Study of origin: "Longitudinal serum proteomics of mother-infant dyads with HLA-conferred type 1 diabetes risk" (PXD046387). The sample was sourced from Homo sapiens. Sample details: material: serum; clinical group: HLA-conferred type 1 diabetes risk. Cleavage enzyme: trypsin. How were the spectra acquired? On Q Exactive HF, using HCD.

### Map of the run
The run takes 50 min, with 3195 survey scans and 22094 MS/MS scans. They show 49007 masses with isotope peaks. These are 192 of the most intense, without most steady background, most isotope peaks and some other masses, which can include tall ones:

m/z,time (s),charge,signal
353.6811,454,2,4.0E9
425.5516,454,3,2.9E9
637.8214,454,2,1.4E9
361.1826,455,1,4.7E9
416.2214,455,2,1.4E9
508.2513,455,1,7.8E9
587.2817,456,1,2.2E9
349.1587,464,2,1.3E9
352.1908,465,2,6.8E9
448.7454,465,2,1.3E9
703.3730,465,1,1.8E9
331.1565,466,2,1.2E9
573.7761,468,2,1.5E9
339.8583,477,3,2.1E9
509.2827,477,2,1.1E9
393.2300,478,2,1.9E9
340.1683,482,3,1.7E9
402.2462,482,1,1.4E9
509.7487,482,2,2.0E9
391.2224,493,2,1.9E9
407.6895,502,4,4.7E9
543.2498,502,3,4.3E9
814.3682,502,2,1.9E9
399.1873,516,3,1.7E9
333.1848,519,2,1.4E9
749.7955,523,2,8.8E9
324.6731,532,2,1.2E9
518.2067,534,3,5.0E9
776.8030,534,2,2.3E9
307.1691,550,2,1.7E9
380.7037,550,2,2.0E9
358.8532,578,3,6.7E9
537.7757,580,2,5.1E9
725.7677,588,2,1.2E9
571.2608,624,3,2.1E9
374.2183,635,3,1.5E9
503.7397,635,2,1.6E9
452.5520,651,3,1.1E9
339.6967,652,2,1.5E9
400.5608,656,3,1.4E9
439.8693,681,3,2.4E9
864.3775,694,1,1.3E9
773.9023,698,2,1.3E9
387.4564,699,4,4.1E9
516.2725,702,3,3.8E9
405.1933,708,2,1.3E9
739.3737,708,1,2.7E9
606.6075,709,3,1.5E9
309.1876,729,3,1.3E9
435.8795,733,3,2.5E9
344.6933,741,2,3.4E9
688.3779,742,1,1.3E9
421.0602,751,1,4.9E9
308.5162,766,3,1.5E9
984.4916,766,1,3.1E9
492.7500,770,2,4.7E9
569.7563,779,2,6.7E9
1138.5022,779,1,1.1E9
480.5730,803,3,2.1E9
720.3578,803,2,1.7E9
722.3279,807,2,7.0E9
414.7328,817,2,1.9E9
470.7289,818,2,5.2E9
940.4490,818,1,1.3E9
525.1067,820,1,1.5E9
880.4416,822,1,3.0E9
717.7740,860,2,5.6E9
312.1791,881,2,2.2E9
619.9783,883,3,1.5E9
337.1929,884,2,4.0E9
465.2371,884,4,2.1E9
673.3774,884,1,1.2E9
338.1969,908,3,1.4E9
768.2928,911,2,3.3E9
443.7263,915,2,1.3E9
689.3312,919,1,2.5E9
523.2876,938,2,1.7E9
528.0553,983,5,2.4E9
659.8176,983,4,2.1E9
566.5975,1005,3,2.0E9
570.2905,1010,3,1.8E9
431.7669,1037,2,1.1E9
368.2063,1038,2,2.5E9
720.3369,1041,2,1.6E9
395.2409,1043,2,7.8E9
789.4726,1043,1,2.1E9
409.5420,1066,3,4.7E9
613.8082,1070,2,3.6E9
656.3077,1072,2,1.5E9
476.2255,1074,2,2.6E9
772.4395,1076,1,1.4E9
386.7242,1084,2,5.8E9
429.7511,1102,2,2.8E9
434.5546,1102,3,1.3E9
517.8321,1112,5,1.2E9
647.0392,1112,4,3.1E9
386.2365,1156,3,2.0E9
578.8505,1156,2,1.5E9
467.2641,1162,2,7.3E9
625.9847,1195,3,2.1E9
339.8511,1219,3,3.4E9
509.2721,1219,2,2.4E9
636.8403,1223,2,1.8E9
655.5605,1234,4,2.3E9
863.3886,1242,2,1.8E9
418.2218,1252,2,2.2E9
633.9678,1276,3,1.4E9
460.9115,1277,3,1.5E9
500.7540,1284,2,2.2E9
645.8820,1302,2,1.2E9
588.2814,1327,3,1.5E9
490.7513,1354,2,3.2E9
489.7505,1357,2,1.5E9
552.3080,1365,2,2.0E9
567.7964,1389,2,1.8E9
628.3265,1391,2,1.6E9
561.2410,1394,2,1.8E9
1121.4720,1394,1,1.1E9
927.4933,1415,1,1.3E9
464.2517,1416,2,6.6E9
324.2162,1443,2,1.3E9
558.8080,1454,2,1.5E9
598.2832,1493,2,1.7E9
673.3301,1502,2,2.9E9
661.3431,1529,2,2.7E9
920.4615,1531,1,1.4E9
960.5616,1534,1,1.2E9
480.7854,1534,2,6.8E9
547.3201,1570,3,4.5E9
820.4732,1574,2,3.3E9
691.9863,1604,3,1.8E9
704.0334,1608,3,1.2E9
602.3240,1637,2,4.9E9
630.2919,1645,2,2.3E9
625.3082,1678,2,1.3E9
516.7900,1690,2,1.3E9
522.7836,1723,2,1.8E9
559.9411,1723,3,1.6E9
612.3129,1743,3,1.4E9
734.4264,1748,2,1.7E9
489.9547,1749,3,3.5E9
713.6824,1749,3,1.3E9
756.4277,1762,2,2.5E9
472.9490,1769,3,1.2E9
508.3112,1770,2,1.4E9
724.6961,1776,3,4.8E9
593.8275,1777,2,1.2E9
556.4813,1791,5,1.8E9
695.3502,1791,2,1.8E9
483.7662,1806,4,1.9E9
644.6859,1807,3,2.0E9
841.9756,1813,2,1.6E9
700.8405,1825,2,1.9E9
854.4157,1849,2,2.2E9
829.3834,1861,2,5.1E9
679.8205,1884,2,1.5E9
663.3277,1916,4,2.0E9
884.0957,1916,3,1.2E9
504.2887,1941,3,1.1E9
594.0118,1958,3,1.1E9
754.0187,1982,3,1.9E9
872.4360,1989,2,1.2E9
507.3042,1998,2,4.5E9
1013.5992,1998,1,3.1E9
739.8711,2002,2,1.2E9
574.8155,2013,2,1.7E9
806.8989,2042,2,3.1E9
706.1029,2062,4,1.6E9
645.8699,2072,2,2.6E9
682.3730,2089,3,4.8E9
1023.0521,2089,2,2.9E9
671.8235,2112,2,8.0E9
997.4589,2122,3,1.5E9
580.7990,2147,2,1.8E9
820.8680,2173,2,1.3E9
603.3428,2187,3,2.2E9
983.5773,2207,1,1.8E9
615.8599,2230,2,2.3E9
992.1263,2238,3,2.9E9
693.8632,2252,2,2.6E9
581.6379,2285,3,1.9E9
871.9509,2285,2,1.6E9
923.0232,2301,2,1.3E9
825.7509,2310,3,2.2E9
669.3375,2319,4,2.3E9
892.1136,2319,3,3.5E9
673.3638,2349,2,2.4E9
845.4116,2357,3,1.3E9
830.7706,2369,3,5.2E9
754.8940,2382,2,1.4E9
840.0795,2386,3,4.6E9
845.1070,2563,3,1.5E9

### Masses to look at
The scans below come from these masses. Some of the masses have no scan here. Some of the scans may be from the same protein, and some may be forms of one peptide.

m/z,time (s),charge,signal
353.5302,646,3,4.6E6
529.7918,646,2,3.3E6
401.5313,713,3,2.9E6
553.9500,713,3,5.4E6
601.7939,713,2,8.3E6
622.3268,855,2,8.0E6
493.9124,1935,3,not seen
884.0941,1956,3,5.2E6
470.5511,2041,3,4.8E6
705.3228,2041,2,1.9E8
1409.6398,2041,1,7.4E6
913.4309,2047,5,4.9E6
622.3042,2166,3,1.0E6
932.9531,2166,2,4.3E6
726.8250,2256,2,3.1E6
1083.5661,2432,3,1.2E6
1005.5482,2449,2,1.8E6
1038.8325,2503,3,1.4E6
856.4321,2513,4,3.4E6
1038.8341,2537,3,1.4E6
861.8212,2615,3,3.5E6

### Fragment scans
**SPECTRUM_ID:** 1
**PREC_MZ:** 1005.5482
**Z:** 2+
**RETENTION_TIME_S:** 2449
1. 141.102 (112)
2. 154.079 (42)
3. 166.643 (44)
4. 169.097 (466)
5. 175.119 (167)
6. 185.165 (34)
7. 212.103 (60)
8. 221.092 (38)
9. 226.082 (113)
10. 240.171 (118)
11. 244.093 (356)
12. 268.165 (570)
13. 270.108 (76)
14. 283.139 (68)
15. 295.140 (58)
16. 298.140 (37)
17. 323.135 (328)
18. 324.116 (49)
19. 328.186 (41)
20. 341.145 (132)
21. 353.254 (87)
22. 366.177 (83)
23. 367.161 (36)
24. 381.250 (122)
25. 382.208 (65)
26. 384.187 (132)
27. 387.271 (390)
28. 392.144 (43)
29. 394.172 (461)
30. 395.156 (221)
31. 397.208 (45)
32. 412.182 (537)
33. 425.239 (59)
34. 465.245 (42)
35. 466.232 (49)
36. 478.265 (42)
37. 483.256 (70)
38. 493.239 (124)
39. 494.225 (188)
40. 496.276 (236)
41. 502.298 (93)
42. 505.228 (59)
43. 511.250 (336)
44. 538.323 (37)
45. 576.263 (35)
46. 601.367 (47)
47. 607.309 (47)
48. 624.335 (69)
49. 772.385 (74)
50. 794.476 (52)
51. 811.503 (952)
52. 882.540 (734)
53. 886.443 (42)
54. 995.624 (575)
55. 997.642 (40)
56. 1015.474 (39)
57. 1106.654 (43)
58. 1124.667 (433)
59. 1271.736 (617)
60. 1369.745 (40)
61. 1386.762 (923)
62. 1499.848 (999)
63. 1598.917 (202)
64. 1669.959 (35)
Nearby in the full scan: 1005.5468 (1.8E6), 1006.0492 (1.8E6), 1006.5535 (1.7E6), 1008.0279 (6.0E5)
Peak annotations: y_1 at 175.119 | y_3 at 387.271 | y_4 at 502.298 | y_5 at 601.367 | y_7 at 811.503 | y_8 at 882.540 | y_9 at 995.624 | y_10 at 1124.667 | y_11 at 1271.736 | y_12 at 1386.762 | y_13 at 1499.848 | y_14 at 1598.917 | y_15 at 1669.959 | b_2 at 244.093 | b_3 at 341.145 | b_4 at 412.182 | b_5 at 511.250 | b_6 at 624.335 | b_9 at 1015.474 | y_7-NH3 at 794.476 | y_10-H2O at 1106.654 | y_12-NH3 at 1369.745 | b_2-H2O at 226.082 | b_3-H2O at 323.135 | b_3-NH3 at 324.116 | b_4-H2O at 394.172 | b_4-NH3 at 395.156 | b_5-H2O at 493.239 | b_5-NH3 at 494.225 | b_6-NH3 at 607.309 | a_4 at 384.187 | a_5 at 483.256 | internal PA-CO at 141.102 | internal PA at 169.097 | internal NP at 212.103 | internal PAV at 268.165 | internal NPA at 283.139 | internal VID at 328.186 | internal PAVI at 381.250 | internal NPAV at 382.208 | internal DFE at 392.144 | internal PIVD at 425.239 | internal PAVID at 496.276 | internal IDFE at 505.228 | internal PIVDL at 538.323
Best candidate: ENPAVIDFELAPIVDLVR
Estimated probability: 99%
Protein: Complement component C6 (C6, P13671)

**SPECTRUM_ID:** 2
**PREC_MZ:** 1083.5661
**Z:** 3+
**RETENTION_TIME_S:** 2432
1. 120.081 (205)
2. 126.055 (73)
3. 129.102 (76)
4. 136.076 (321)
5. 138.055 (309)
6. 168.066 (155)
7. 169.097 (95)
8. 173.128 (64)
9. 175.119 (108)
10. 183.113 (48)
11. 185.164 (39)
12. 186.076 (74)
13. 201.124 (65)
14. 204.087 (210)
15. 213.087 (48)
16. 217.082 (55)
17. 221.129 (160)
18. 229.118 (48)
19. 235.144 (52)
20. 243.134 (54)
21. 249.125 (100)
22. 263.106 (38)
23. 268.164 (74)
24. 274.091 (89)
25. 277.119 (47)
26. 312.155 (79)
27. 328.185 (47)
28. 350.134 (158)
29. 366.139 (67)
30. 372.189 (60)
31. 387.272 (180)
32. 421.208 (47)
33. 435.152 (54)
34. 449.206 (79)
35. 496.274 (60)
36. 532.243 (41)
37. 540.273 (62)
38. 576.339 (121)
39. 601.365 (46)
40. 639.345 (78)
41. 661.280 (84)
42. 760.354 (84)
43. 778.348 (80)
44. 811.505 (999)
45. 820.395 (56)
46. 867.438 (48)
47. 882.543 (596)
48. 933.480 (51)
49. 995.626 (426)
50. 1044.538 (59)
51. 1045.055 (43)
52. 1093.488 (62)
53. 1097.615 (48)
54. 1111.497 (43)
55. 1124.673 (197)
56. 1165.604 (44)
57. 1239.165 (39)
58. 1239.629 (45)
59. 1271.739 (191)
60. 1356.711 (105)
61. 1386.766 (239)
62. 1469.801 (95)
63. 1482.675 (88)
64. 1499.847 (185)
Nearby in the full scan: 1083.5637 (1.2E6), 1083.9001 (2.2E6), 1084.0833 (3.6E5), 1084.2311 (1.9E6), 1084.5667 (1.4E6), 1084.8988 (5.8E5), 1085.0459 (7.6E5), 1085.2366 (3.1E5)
Peak annotations: y_1 at 175.119 | y_3 at 387.272 | y_5 at 601.365 | y_7 at 811.505 | y_8 at 882.543 | y_9 at 995.626 | y_10 at 1124.673 | y_11 at 1271.739 | y_12 at 1386.766 | y_13 at 1499.847 | b_2 at 249.125 | b_9 at 1111.497 | b_12 at 1482.675 | b_6-H2O at 778.348 | b_9-H2O at 1093.488 | a_2 at 221.129 | internal PA at 169.097 | internal ID-CO at 201.124 | internal SE at 217.082 | internal ID at 229.118 | internal LE at 243.134 | internal PAV at 268.164 | internal FE at 277.119 | internal VID at 328.185 | internal KEN at 372.189 | internal SEW(diox) at 435.152 | internal PAVID at 496.274 | imm. F at 120.081
Best candidate: TFSEW(diox)LESVKENPAVIDFELAPIVDLVR
Estimated probability: 25%
Protein: Complement component C6 (C6, P13671), if the peptide is right

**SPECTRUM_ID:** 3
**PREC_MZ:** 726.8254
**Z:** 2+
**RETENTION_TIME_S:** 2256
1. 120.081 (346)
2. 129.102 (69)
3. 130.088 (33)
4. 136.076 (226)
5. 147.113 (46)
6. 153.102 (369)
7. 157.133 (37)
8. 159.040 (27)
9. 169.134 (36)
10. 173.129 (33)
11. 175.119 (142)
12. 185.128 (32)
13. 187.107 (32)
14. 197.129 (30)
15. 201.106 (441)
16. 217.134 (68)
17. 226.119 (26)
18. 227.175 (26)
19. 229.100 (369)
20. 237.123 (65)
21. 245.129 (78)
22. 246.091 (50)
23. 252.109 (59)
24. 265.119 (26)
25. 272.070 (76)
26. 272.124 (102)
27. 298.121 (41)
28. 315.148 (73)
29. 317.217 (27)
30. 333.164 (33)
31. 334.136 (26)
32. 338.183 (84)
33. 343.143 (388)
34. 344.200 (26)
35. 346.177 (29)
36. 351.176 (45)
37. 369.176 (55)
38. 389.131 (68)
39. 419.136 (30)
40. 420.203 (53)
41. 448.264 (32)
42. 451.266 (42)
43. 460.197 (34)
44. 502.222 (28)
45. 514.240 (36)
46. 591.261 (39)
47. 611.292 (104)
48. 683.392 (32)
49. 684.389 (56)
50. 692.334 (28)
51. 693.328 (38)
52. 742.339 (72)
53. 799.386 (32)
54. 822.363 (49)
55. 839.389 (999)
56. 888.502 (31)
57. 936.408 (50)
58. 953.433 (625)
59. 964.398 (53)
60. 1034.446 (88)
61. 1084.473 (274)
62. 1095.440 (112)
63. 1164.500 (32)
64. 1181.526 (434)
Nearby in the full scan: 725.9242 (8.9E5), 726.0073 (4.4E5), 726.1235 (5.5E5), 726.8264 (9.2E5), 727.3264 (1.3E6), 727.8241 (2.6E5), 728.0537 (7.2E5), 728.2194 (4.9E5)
Peak annotations: y_1 at 175.119 | y_2 at 338.183 | y_3 at 451.266 | y_4 at 611.292 | y_5 at 742.339 | y_6 at 839.389 | y_6 2+ at 420.203 | y_7 at 953.433 | y_8 at 1084.473 | y_9 at 1181.526 | y_9 2+ at 591.261 | b_1 at 159.040 | b_2 at 272.124 | b_3 at 369.176 | y_6-NH3 at 822.363 | y_7-NH3 at 936.408 | y_9-NH3 at 1164.500 | internal PM-CO at 201.106 | internal PM at 229.100 | internal MN at 246.091 | internal PMN at 343.143 | internal PMC(cam) at 389.131 | imm. Y at 136.076
Best candidate: (carb)-DIPMNPMC(cam)IYR
Estimated probability: 85%
Protein: Antithrombin-III (SERPINC1, P01008)

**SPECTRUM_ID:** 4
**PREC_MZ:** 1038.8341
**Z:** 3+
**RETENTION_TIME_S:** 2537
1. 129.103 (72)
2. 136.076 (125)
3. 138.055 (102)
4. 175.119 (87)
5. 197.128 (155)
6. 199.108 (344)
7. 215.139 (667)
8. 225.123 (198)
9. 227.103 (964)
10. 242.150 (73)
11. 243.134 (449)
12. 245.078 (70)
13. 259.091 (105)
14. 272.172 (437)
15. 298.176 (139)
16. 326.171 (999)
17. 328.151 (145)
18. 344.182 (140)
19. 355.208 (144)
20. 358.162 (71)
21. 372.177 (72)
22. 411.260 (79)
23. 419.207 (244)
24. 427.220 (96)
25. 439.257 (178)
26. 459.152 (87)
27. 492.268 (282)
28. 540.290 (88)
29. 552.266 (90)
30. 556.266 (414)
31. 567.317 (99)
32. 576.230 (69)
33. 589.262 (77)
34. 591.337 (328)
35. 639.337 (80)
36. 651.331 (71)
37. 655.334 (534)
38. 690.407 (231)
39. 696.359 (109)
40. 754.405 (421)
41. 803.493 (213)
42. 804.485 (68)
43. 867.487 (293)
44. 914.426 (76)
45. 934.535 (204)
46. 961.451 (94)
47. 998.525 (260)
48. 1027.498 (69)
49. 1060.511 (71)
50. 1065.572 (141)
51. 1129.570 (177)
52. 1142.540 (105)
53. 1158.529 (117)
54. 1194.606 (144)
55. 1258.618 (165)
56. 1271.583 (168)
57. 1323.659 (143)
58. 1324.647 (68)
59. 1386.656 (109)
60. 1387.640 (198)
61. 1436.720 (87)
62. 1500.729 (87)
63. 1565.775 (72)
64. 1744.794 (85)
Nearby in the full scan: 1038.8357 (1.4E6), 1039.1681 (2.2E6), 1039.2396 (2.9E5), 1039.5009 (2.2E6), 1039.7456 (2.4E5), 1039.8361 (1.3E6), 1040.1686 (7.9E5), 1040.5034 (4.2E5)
Peak annotations: y_1 at 175.119 | y_2 at 272.172 | y_3 at 419.207 | y_4 at 556.266 | y_5 at 655.334 | y_6 at 754.405 | y_7 at 867.487 | y_8 at 998.525 | y_9 at 1129.570 | y_10 at 1258.618 | y_11 at 1387.640 | y_12 at 1500.729 | y_14 at 1744.794 | b_2 at 243.134 | b_3 at 344.182 | y_3-CH4SO at 355.208 | y_4-CH4SO at 492.268 | y_5-CH4SO at 591.337 | y_6-CH4SO at 690.407 | y_7-CH4SO at 803.493 | y_8-CH4SO at 934.535 | y_9-CH4SO at 1065.572 | y_10-CH4SO at 1194.606 | y_11-CH4SO at 1323.659 | y_13-CH4SO at 1565.775 | y_18-NH3 2+ at 1158.529 | b_2-H2O at 225.123 | b_3-H2O at 326.171 | b_5-H2O at 552.266 | b_6-H2O at 651.331 | a_2 at 215.139 | internal TP at 199.108 | internal PE at 227.103 | internal LQ at 242.150 | internal DE at 245.078 | internal EE at 259.091 | internal TPE at 328.151 | internal LDE at 358.162 | internal ELE at 372.177 | internal TPEV at 427.220 | internal PEVL at 439.257 | internal PEVLQ at 567.317 | internal EW(diox)LD at 576.230 | internal LQEW(diox) at 589.262 | internal PEVLQE at 696.359
Best candidate: ELTPEVLQEW(diox)LDELEEMMLVVHM(ox)PR
Estimated probability: 80%
Protein: Antithrombin-III (SERPINC1, P01008), if the peptide is right

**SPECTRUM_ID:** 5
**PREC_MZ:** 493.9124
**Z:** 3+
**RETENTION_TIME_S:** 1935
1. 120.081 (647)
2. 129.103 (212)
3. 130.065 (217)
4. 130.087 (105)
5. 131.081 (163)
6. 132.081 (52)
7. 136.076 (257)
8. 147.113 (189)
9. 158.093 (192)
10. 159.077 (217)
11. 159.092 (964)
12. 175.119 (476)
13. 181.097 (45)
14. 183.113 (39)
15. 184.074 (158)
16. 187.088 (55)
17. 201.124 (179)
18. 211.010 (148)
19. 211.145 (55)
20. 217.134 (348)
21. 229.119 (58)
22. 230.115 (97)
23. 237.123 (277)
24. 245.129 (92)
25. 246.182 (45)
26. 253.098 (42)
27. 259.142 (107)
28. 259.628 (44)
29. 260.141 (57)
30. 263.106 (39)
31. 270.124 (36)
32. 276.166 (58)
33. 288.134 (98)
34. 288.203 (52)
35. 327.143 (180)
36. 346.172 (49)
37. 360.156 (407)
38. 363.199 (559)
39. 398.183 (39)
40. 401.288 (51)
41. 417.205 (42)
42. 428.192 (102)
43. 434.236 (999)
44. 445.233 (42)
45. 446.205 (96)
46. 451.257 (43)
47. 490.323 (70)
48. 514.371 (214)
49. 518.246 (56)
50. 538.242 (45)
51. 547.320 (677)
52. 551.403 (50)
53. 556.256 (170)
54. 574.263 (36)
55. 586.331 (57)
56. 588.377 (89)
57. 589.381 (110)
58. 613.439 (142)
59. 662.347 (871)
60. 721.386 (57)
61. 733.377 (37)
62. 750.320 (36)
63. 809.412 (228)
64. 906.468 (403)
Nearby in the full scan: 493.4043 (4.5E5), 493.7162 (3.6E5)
Peak annotations: y_1 at 175.119 | y_2 at 276.166 | y_3 at 363.199 | y_4 at 434.236 | y_5 at 547.320 | y_6 at 662.347 | y_7 at 809.412 | y_8 at 906.468 | b_2 at 159.077 | b_4 at 446.205 | b_5 at 574.263 | y_1-NH3 at 158.093 | y_2-NH3 at 259.142 | y_3-NH3 at 346.172 | y_4-NH3 at 417.205 | b_3-H2O at 327.143 | b_4-H2O at 428.192 | b_5-H2O at 556.256 | a_2 at 131.081 | internal DL-CO at 201.124 | internal PF-CO at 217.134 | internal DL at 229.119 | internal TQ at 230.115 | internal PF at 245.129 | internal TW-CO at 260.141 | internal TW-H2O at 270.124 | internal TW at 288.134 | internal PFD at 360.156 | imm. F at 120.081 | imm. W at 159.092
Best candidate: GTWTQPFDLASTR
Estimated probability: 99%
Protein: Corticosteroid-binding globulin (SERPINA6, P08185)

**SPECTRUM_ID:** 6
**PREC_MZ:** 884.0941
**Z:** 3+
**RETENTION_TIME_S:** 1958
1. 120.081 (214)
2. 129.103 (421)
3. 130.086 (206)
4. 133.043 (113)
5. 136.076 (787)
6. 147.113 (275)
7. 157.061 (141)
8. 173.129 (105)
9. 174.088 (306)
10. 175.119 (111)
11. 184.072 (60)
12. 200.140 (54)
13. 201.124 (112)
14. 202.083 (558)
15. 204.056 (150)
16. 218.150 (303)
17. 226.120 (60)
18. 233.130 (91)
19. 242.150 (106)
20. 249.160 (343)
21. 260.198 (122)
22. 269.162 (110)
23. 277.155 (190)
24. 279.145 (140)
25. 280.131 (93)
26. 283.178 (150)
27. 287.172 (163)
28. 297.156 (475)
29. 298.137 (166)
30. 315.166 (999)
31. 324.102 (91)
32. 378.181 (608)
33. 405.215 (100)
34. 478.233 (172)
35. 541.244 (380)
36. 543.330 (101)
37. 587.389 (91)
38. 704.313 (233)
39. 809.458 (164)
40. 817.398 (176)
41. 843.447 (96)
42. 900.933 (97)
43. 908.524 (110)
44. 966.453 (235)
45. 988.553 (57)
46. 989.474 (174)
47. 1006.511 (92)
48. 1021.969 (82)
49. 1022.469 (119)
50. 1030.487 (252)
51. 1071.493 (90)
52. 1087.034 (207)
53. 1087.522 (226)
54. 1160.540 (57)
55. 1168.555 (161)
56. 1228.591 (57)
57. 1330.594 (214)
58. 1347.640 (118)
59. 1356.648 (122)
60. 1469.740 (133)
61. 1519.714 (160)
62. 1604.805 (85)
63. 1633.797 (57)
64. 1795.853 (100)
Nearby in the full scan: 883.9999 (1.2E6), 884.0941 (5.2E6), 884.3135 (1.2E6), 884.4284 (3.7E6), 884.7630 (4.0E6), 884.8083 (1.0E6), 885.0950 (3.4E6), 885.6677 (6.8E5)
Peak annotations: y_1 at 175.119 | y_11 at 1330.594 | y_15 2+ at 900.933 | y_16 2+ at 966.453 | y_17 2+ at 1030.487 | y_18 2+ at 1087.034 | y_19 2+ at 1168.555 | b_2 at 202.083 | b_3 at 315.166 | b_4 at 478.233 | b_14 at 1633.797 | b_14 2+ at 817.398 | y_17-NH3 2+ at 1021.969 | b_2-H2O at 184.072 | b_3-H2O at 297.156 | b_3-NH3 at 298.137 | a_2 at 174.088 | a_3 at 287.172 | internal SL-CO at 173.129 | internal SL at 201.124 | internal LQ at 242.150 | internal LY-CO at 249.160 | internal LY at 277.155 | internal YC(cam) at 324.102 | internal YLQ at 405.215 | imm. C(cam) at 133.043 | imm. Y at 136.076 | y_17-NH3 2+ isotope at 1022.469
Best candidate: NSLYLQMSKVRSED(-h2o)TALYYC(cam)AR
Estimated probability: 25%
Runners-up: NSLYLQMSKVRSE(-h2o)DTALYYC(cam)AR, 5%; NSLYLQMSKVRS(-h2o)EDTALYYC(cam)AR, 5%
Positional isomers that this scan does not fully resolve.

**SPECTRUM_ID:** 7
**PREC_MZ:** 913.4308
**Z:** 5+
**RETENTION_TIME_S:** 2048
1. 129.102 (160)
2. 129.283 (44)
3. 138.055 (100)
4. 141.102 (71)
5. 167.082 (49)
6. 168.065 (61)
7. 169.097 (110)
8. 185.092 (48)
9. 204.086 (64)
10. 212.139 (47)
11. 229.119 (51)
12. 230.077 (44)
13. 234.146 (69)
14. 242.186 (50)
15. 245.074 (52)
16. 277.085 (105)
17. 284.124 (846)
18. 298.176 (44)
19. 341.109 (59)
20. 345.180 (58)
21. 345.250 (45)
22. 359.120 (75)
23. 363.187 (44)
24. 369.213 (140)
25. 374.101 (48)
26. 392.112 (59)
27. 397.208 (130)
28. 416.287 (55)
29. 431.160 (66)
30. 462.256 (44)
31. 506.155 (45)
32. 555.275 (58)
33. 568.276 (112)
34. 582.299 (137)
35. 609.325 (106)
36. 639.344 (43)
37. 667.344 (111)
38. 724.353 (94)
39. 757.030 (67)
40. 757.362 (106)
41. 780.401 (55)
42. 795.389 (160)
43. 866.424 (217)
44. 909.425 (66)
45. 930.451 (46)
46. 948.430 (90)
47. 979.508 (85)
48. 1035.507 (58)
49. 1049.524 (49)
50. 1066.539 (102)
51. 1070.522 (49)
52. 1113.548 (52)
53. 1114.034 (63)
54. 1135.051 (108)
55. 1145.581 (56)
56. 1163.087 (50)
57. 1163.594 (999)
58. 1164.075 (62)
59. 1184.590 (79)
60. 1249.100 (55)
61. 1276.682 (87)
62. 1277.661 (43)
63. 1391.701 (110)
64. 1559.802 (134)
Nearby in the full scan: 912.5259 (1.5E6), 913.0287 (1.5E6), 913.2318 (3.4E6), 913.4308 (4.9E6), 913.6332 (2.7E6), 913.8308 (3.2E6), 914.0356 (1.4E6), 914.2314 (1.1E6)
Peak annotations: no ion series assigned
Best candidate: not identified

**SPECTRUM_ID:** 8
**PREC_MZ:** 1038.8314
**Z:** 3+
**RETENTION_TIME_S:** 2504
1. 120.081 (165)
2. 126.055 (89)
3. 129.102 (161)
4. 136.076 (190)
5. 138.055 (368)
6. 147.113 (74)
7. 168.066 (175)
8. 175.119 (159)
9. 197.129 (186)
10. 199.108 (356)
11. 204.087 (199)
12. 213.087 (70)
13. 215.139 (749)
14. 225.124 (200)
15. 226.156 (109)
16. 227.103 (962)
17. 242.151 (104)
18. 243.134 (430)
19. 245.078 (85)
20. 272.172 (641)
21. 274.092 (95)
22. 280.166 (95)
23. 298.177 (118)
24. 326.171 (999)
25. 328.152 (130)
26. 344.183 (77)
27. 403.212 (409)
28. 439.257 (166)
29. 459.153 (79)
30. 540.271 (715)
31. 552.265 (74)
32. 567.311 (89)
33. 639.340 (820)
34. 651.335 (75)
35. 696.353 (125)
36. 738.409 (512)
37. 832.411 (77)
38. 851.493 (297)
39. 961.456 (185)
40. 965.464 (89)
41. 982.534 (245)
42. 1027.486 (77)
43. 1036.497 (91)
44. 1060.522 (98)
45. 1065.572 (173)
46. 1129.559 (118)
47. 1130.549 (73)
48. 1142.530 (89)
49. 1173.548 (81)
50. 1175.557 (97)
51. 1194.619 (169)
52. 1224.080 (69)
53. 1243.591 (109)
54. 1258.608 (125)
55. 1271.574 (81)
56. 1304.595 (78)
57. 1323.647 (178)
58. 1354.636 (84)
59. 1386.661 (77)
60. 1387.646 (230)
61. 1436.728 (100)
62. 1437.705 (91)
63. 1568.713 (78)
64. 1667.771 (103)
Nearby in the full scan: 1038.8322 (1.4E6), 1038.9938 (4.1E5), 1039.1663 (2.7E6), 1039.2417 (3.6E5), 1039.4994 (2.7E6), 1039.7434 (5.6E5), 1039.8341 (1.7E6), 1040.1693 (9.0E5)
Peak annotations: y_1 at 175.119 | y_2 at 272.172 | y_3 at 403.212 | y_4 at 540.271 | y_5 at 639.340 | y_6 at 738.409 | y_7 at 851.493 | y_8 at 982.534 | y_9 at 1129.559 | y_10 at 1258.608 | y_11 at 1387.646 | b_2 at 243.134 | b_3 at 344.183 | y_9-CH4SO at 1065.572 | y_10-CH4SO at 1194.619 | b_2-H2O at 225.124 | b_3-H2O at 326.171 | b_5-H2O at 552.265 | b_6-H2O at 651.335 | a_2 at 215.139 | internal TP at 199.108 | internal PE at 227.103 | internal LQ at 242.151 | internal DE at 245.078 | internal TPE at 328.152 | internal PEVL at 439.257 | internal PEVLQ at 567.311 | internal PEVLQE at 696.353
Best candidate: ELTPEVLQEW(diox)LDELEEM(ox)MLVVHMPR
Estimated probability: 75%
Protein: Antithrombin-III (SERPINC1, P01008), if the peptide is right

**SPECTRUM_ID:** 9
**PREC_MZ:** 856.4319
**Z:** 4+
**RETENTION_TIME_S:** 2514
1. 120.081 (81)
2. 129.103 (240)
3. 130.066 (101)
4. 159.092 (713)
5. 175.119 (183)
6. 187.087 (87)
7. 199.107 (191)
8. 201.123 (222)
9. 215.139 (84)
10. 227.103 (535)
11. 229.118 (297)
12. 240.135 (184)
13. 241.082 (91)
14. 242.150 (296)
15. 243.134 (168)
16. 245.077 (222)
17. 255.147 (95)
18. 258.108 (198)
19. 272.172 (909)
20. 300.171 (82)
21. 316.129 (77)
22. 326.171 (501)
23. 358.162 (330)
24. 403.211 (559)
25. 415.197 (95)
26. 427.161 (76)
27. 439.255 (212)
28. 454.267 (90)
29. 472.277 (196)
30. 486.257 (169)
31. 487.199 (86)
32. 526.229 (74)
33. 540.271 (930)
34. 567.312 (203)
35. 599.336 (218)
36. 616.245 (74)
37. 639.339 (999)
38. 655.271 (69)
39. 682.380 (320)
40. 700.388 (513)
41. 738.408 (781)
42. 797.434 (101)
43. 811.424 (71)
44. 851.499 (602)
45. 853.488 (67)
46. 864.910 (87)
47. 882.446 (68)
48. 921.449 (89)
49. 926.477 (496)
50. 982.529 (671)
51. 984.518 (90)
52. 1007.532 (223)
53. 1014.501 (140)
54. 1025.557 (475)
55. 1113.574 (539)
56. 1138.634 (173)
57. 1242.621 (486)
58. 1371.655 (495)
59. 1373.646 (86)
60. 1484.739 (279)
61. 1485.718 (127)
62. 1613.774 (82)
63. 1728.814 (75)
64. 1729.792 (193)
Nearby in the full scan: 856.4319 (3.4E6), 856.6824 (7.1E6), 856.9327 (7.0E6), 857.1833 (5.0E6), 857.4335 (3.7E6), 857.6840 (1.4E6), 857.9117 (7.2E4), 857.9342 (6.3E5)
Peak annotations: y_1 at 175.119 | y_2 at 272.172 | y_3 at 403.211 | y_4 at 540.271 | y_5 at 639.339 | y_6 at 738.408 | y_7 at 851.499 | y_8 at 982.529 | y_9 at 1113.574 | y_10 at 1242.621 | y_11 at 1371.655 | y_12 at 1484.739 | y_13 at 1613.774 | y_14 at 1728.814 | y_14 2+ at 864.910 | y_15 2+ at 921.449 | y_16 2+ at 1014.501 | b_2 at 229.118 | b_4 at 486.257 | b_5 at 599.336 | b_5 2+ at 300.171 | b_6 at 700.388 | b_7 at 797.434 | b_8 at 926.477 | b_9 at 1025.557 | b_10 at 1138.634 | y_2-NH3 at 255.147 | b_6-H2O at 682.380 | b_9-H2O at 1007.532 | a_2 at 201.123 | internal TP at 199.107 | internal LT at 215.139 | internal PE at 227.103 | internal LQ at 242.150 | internal EL at 243.134 | internal DE at 245.077 | internal QE at 258.108 | internal EW at 316.129 | internal PEV at 326.171 | internal LDE at 358.162 | internal WLD at 415.197 | internal PEVL at 439.255 | internal KELT at 472.277 | internal PEVLQ at 567.312 | imm. W at 159.092
Best candidate: VEKELTPEVLQEWLDELEEMMLVVHMPR
Estimated probability: 99%
Protein: Antithrombin-III (SERPINC1, P01008)

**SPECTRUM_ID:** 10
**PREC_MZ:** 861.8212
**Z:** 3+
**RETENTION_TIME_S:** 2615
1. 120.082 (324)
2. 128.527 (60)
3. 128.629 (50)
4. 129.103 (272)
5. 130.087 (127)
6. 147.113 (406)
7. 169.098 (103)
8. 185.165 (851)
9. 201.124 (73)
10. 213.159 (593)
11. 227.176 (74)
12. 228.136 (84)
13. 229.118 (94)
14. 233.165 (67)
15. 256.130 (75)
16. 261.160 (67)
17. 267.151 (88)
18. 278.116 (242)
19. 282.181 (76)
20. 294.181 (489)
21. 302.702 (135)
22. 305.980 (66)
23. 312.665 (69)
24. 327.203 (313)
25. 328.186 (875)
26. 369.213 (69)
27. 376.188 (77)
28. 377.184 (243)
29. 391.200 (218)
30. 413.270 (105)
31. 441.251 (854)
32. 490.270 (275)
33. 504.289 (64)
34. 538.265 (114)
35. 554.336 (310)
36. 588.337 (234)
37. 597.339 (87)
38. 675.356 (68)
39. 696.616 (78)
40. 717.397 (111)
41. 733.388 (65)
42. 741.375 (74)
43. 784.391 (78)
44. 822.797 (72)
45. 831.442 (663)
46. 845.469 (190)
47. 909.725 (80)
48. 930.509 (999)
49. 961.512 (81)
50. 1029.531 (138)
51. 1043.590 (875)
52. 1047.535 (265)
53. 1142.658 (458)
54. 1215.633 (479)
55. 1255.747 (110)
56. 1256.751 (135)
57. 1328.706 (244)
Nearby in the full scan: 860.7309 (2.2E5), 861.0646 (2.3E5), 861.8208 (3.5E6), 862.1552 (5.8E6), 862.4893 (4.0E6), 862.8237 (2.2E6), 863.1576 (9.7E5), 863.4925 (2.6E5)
Peak annotations: y_1 at 147.113 | y_2 at 294.181 | y_3 at 441.251 | y_4 at 554.336 | y_5 at 717.397 | y_6 at 831.442 | y_7 at 930.509 | y_8 at 1043.590 | y_9 at 1142.658 | y_10 at 1255.747 | b_2 at 213.159 | b_3 at 328.186 | b_5 at 588.337 | b_8 at 845.469 | b_10 at 1047.535 | b_12 at 1215.633 | b_13 at 1328.706 | y_1-H2O at 129.103 | y_1-NH3 at 130.087 | b_10-H2O at 1029.531 | a_2 at 185.165 | internal PA at 169.098 | internal DL-CO at 201.124 | internal IL at 227.176 | internal DL at 229.118 | internal LF-CO at 233.165 | internal SPA at 256.130 | internal LF at 261.160 | internal NY at 278.116 | internal PAI at 282.181 | internal LVN at 327.203 | internal SPAI at 369.213 | internal DLF at 376.188 | internal VNY at 377.184 | internal NYI at 391.200 | internal LVNY at 490.270 | internal NYIF at 538.265 | imm. F at 120.082 | y_10 isotope at 1256.751
Best candidate: IVDLFSGLDSPAILVLVNYIFFK
Estimated probability: 99%
Protein: Corticosteroid-binding globulin (SERPINA6, P08185)

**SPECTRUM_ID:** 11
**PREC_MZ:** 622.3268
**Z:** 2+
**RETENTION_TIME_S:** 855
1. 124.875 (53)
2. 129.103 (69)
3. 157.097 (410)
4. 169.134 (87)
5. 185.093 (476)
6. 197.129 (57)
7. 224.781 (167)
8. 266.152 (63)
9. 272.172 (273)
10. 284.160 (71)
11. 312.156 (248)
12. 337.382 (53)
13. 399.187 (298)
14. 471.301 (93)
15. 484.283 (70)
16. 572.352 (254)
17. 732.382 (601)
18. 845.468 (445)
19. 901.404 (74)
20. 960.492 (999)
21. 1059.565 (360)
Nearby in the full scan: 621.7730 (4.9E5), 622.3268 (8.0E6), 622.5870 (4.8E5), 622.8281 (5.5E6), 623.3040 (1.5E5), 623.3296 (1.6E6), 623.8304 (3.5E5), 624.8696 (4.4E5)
Peak annotations: y_2 at 272.172 | y_4 at 471.301 | y_5 at 572.352 | y_6 at 732.382 | y_7 at 845.468 | y_8 at 960.492 | y_9 at 1059.565 | b_2 at 185.093 | b_3 at 284.160 | b_4 at 399.187 | b_3-H2O at 266.152 | a_2 at 157.097 | internal PV-CO at 169.134 | internal PV at 197.129 | internal PVD at 312.156
Best candidate: SPVDIC(cam)TAKPR
Estimated probability: 99%
Protein: Antithrombin-III (SERPINC1, P01008)

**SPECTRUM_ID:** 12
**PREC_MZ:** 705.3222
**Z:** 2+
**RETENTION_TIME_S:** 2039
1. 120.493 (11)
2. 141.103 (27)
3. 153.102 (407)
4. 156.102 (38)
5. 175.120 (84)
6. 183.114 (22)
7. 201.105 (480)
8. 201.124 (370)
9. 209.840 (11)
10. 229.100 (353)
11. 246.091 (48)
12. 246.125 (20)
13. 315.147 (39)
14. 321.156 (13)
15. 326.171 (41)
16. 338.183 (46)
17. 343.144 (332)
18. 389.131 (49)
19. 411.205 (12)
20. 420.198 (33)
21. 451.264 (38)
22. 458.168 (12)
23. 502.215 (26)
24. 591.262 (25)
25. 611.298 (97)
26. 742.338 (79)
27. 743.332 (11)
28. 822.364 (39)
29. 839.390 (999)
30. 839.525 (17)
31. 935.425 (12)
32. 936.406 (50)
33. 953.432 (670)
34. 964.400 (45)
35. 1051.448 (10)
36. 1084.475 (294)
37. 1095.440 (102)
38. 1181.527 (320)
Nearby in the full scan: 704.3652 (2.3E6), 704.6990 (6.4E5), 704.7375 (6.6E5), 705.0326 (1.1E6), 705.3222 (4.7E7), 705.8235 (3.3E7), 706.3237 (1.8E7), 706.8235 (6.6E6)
Against scan 3, this peptide measures about 43.01 Da lighter. The peaks in common include scan 3's y_4, y_5, y_6, y_6 2+, y_7, y_8, y_9 and y_9 2+. Shifted by that mass: that scan's b_3 to 326.171.
Peak annotations: y_1 at 175.120 | y_2 at 338.183 | y_3 at 451.264 | y_4 at 611.298 | y_5 at 742.338 | y_6 at 839.390 | y_6 2+ at 420.198 | y_7 at 953.432 | y_8 at 1084.475 | y_9 at 1181.527 | y_9 2+ at 591.262 | b_3 at 326.171 | y_2-NH3 at 321.156 | y_6-NH3 at 822.364 | y_7-NH3 at 936.406 | a_2 at 201.124 | internal PM-CO at 201.105 | internal PM at 229.100 | internal MN at 246.091 | internal PMN at 343.144 | internal PMC(cam) at 389.131 | internal PMC(cam)I at 502.215
Best candidate: DIPMNPMC(cam)IYR
Estimated probability: 99%
Protein: Antithrombin-III (SERPINC1, P01008)

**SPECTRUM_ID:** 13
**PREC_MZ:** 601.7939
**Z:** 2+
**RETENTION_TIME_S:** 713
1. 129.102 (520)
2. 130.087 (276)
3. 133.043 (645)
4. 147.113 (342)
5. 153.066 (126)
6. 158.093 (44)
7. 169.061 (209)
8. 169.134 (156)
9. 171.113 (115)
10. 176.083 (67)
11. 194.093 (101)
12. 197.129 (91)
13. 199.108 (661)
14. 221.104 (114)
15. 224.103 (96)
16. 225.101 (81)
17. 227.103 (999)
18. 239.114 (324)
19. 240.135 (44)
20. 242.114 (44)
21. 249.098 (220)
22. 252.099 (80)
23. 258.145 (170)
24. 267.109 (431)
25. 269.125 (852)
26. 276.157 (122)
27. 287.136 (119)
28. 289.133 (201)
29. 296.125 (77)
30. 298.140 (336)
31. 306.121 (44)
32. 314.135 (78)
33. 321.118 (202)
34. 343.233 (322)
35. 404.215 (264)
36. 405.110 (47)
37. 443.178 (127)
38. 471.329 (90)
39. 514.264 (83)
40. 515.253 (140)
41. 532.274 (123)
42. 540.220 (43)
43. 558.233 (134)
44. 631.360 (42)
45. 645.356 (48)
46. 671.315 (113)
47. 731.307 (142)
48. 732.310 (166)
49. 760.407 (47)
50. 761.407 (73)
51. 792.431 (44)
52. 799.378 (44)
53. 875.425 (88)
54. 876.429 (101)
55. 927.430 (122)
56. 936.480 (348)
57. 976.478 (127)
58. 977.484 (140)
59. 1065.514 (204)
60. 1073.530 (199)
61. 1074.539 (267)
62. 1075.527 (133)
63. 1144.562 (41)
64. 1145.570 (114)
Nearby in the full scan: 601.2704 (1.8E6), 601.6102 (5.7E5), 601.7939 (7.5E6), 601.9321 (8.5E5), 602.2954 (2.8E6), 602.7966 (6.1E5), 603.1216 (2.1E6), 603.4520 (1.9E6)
Peak annotations: y_1 at 147.113 | y_2 at 276.157 | y_4 at 404.215 | y_5 at 532.274 | y_6 at 645.356 | y_7 at 792.431 | y_9 at 936.480 | y_10 at 1065.514 | b_2 at 267.109 | b_5 at 558.233 | b_6 at 671.315 | b_7 at 799.378 | b_9 at 927.430 | y_1-H2O at 129.102 | y_1-NH3 at 130.087 | y_2-H2O at 258.145 | y_5-H2O at 514.264 | y_5-NH3 at 515.253 | b_2-H2O at 249.098 | b_3-H2O at 306.121 | b_5-H2O at 540.220 | a_2 at 239.114
Best candidate: HEGSFIQGAEK
Estimated probability: 99%
Protein: Complement component C6 (C6, P13671)

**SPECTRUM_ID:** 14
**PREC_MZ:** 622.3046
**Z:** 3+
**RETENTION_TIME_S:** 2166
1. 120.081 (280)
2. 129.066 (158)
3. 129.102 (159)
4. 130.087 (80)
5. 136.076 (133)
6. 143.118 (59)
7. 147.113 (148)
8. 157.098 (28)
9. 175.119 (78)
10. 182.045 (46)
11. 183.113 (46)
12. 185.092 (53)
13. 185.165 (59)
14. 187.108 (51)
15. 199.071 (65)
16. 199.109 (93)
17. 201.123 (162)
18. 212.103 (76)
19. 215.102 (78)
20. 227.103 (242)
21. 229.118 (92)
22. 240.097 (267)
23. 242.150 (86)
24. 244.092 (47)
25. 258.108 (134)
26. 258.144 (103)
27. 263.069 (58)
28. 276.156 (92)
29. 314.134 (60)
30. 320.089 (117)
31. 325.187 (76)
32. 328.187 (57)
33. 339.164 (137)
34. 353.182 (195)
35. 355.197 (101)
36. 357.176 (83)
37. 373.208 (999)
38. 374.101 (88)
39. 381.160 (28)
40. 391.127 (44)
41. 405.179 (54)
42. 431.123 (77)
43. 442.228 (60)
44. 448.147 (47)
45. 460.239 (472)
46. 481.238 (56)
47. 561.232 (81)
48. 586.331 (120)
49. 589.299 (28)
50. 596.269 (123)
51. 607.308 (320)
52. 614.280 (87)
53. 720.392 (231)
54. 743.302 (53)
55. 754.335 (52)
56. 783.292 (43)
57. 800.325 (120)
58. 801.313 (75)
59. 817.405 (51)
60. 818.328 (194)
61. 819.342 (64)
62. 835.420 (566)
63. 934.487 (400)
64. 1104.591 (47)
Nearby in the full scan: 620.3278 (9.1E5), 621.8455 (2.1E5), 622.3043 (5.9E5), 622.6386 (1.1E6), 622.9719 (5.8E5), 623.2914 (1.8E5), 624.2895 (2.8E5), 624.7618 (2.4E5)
Peak annotations: y_1 at 147.113 | y_2 at 276.156 | y_3 at 373.208 | y_3 2+ at 187.108 | y_4 at 460.239 | y_5 at 607.308 | y_6 at 720.392 | y_7 at 835.420 | y_8 at 934.487 | y_10 at 1104.591 | b_2 at 258.108 | b_5 at 614.280 | b_7 at 818.328 | y_1-H2O at 129.102 | y_1-NH3 at 130.087 | y_2-H2O at 258.144 | y_3-H2O at 355.197 | y_4-H2O at 442.228 | y_5-H2O at 589.299 | y_7-H2O at 817.405 | b_2-H2O at 240.097 | b_3-H2O at 353.182 | b_4-H2O at 481.238 | b_5-H2O at 596.269 | b_6-H2O at 743.302 | b_7-CH4SO at 754.335 | b_7-H2O at 800.325 | b_7-NH3 at 801.313 | internal SP-CO at 157.098 | internal SP at 185.092 | internal PE-CO at 199.109 | internal DL-CO at 201.123 | internal VD at 215.102 | internal PE at 227.103 | internal DL at 229.118 | internal QL at 242.150 | internal QD at 244.092 | internal DM(ox) at 263.069 | internal SPE at 314.134 | internal DM(ox)G at 320.089 | internal LVD at 328.187 | internal LQD at 357.176 | internal QDM(ox) at 391.127 | internal QDM(ox)G at 448.147 | imm. F at 120.081
Best candidate: EQLQDM(ox)GLVDLFSPEK
Estimated probability: 99%
Protein: Antithrombin-III (SERPINC1, P01008)

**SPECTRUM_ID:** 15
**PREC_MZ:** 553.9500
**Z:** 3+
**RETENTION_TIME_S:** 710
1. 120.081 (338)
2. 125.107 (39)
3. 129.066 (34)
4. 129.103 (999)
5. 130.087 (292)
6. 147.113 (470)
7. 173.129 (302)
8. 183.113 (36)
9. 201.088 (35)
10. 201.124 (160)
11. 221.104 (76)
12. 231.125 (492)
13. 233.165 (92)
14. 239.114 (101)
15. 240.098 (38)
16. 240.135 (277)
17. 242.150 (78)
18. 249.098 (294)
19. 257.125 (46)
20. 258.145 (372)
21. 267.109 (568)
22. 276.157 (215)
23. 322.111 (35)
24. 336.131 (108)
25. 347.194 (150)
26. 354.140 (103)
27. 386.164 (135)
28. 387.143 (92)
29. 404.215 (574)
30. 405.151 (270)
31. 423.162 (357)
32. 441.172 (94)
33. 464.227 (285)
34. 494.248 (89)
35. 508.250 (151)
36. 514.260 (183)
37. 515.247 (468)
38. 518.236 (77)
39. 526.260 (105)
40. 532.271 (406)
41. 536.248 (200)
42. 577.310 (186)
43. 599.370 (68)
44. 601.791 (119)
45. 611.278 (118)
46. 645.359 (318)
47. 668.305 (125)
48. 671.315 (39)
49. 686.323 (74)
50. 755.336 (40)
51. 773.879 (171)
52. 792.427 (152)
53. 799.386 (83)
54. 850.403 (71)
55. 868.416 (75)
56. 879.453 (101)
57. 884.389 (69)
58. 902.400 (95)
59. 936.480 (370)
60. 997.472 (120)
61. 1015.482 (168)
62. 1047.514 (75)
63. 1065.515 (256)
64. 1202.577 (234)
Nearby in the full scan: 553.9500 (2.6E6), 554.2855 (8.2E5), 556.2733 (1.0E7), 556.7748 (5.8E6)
Compared with scan 13, the neutral mass is about 457.25 Da heavier. The peaks in common include that scan's y_1, y_2, y_4, y_5, y_6, y_7, y_9 and y_10. Shifted by that mass: scan 13's b_5 to 1015.482 (b_9 here).
Peak annotations: y_1 at 147.113 | y_2 at 276.157 | y_3 at 347.194 | y_4 at 404.215 | y_5 at 532.271 | y_6 at 645.359 | y_7 at 792.427 | y_8 at 879.453 | y_9 at 936.480 | y_10 at 1065.515 | y_11 at 1202.577 | y_11 2+ at 601.791 | y_14 2+ at 773.879 | b_2 at 201.124 | b_8 at 868.416 | b_9 at 1015.482 | b_9 2+ at 508.250 | y_1-H2O at 129.103 | y_1-NH3 at 130.087 | y_2-H2O at 258.145 | y_5-H2O at 514.260 | y_5-NH3 at 515.247 | y_10-H2O at 1047.514 | b_2-H2O at 183.113 | b_5-H2O at 577.310 | b_8-H2O at 850.403 | b_9-H2O at 997.472 | a_2 at 173.129 | internal GA at 129.066 | internal AE at 201.088 | internal HE-CO at 239.114 | internal IQ at 242.150 | internal HE-H2O at 249.098 | internal QGA at 257.125 | internal HE at 267.109 | imm. F at 120.081
Best candidate: LSEKHEGSFIQGAEK
Estimated probability: 99%
Protein: Complement component C6 (C6, P13671)

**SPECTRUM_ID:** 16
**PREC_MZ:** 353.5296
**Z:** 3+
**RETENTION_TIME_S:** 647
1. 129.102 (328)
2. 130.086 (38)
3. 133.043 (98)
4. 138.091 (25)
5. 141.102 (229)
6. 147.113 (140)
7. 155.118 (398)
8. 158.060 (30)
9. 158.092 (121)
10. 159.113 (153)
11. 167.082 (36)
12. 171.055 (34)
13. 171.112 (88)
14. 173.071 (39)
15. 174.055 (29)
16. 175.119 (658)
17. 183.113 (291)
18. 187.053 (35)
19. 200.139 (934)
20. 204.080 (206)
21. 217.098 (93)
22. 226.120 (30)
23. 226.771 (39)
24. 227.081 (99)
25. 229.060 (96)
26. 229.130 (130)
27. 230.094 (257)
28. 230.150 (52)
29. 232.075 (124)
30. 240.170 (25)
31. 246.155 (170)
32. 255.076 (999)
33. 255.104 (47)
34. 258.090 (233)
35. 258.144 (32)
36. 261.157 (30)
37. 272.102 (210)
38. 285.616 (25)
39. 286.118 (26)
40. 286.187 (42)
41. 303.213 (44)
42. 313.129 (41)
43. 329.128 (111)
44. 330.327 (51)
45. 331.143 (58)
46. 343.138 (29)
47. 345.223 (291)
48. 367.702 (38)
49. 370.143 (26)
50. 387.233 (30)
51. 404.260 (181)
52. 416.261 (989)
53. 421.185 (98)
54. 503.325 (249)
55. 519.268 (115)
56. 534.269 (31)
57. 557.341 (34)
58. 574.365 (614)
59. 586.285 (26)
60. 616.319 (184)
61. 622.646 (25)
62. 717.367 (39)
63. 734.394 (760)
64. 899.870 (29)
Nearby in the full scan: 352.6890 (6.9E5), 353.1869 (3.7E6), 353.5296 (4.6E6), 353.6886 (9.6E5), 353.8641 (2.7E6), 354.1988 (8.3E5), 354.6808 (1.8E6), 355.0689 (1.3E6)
Peak annotations: y_1 at 175.119 | y_2 at 303.213 | y_3 at 404.260 | y_4 at 503.325 | y_5 at 574.365 | y_6 at 734.394 | y_6 2+ at 367.702 | y_1-NH3 at 158.092 | y_2-NH3 at 286.187 | y_3-NH3 at 387.233 | y_5-NH3 at 557.341 | y_6-NH3 at 717.367 | a_2 at 200.139 | internal PC(cam)A at 329.128 | internal C(cam)AV at 331.143 | imm. C(cam) at 133.043
Best candidate: NIPC(cam)AVTKR
Estimated probability: 99%
Protein: Complement component C6 (C6, P13671)

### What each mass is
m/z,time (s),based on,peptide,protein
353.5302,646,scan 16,NIPC(cam)AVTKR,C6
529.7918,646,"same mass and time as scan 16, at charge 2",NIPC(cam)AVTKR,C6
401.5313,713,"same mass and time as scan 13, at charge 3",HEGSFIQGAEK,C6
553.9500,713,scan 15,LSEKHEGSFIQGAEK,C6
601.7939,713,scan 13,HEGSFIQGAEK,C6
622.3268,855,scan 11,SPVDIC(cam)TAKPR,SERPINC1
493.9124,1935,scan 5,GTWTQPFDLASTR,SERPINA6
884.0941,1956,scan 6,NSLYLQMSKVRSED(-h2o)TALYYC(cam)AR (only a guess),-
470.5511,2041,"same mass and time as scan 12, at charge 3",DIPMNPMC(cam)IYR,SERPINC1
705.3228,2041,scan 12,DIPMNPMC(cam)IYR,SERPINC1
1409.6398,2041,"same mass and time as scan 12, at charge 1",DIPMNPMC(cam)IYR,SERPINC1
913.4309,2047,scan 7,no label,-
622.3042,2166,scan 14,EQLQDM(ox)GLVDLFSPEK,SERPINC1
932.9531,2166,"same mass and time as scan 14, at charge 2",EQLQDM(ox)GLVDLFSPEK,SERPINC1
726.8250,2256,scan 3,(carb)-DIPMNPMC(cam)IYR,SERPINC1
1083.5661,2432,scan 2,TFSEW(diox)LESVKENPAVIDFELAPIVDLVR (only a guess),"C6, if the peptide is right"
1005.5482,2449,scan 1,ENPAVIDFELAPIVDLVR,C6
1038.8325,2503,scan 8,ELTPEVLQEW(diox)LDELEEM(ox)MLVVHMPR (uncertain),"SERPINC1, if the peptide is right"
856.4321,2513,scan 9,VEKELTPEVLQEWLDELEEMMLVVHMPR,SERPINC1
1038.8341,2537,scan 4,ELTPEVLQEW(diox)LDELEEMMLVVHM(ox)PR (uncertain),"SERPINC1, if the peptide is right"
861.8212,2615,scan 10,IVDLFSGLDSPAILVLVNYIFFK,SERPINA6

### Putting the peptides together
- Scans 1, 13, 15 and 16: 4 peptides of Complement component C6 (C6, P13671). These scans cover residues 425-439 and 478-504 of its 934 residues. Scan 2 may belong here too.
- Scans 3, 9, 11, 12 and 14: 4 peptides of Antithrombin-III (SERPINC1, P01008). These scans cover residues 35-56, 327-354 and 365-380 of its 464 residues. Scans 4 and 8 may belong here too.
- Scans 5 and 10: 2 peptides of Corticosteroid-binding globulin (SERPINA6, P08185). These scans cover residues 182-217 of its 405 residues.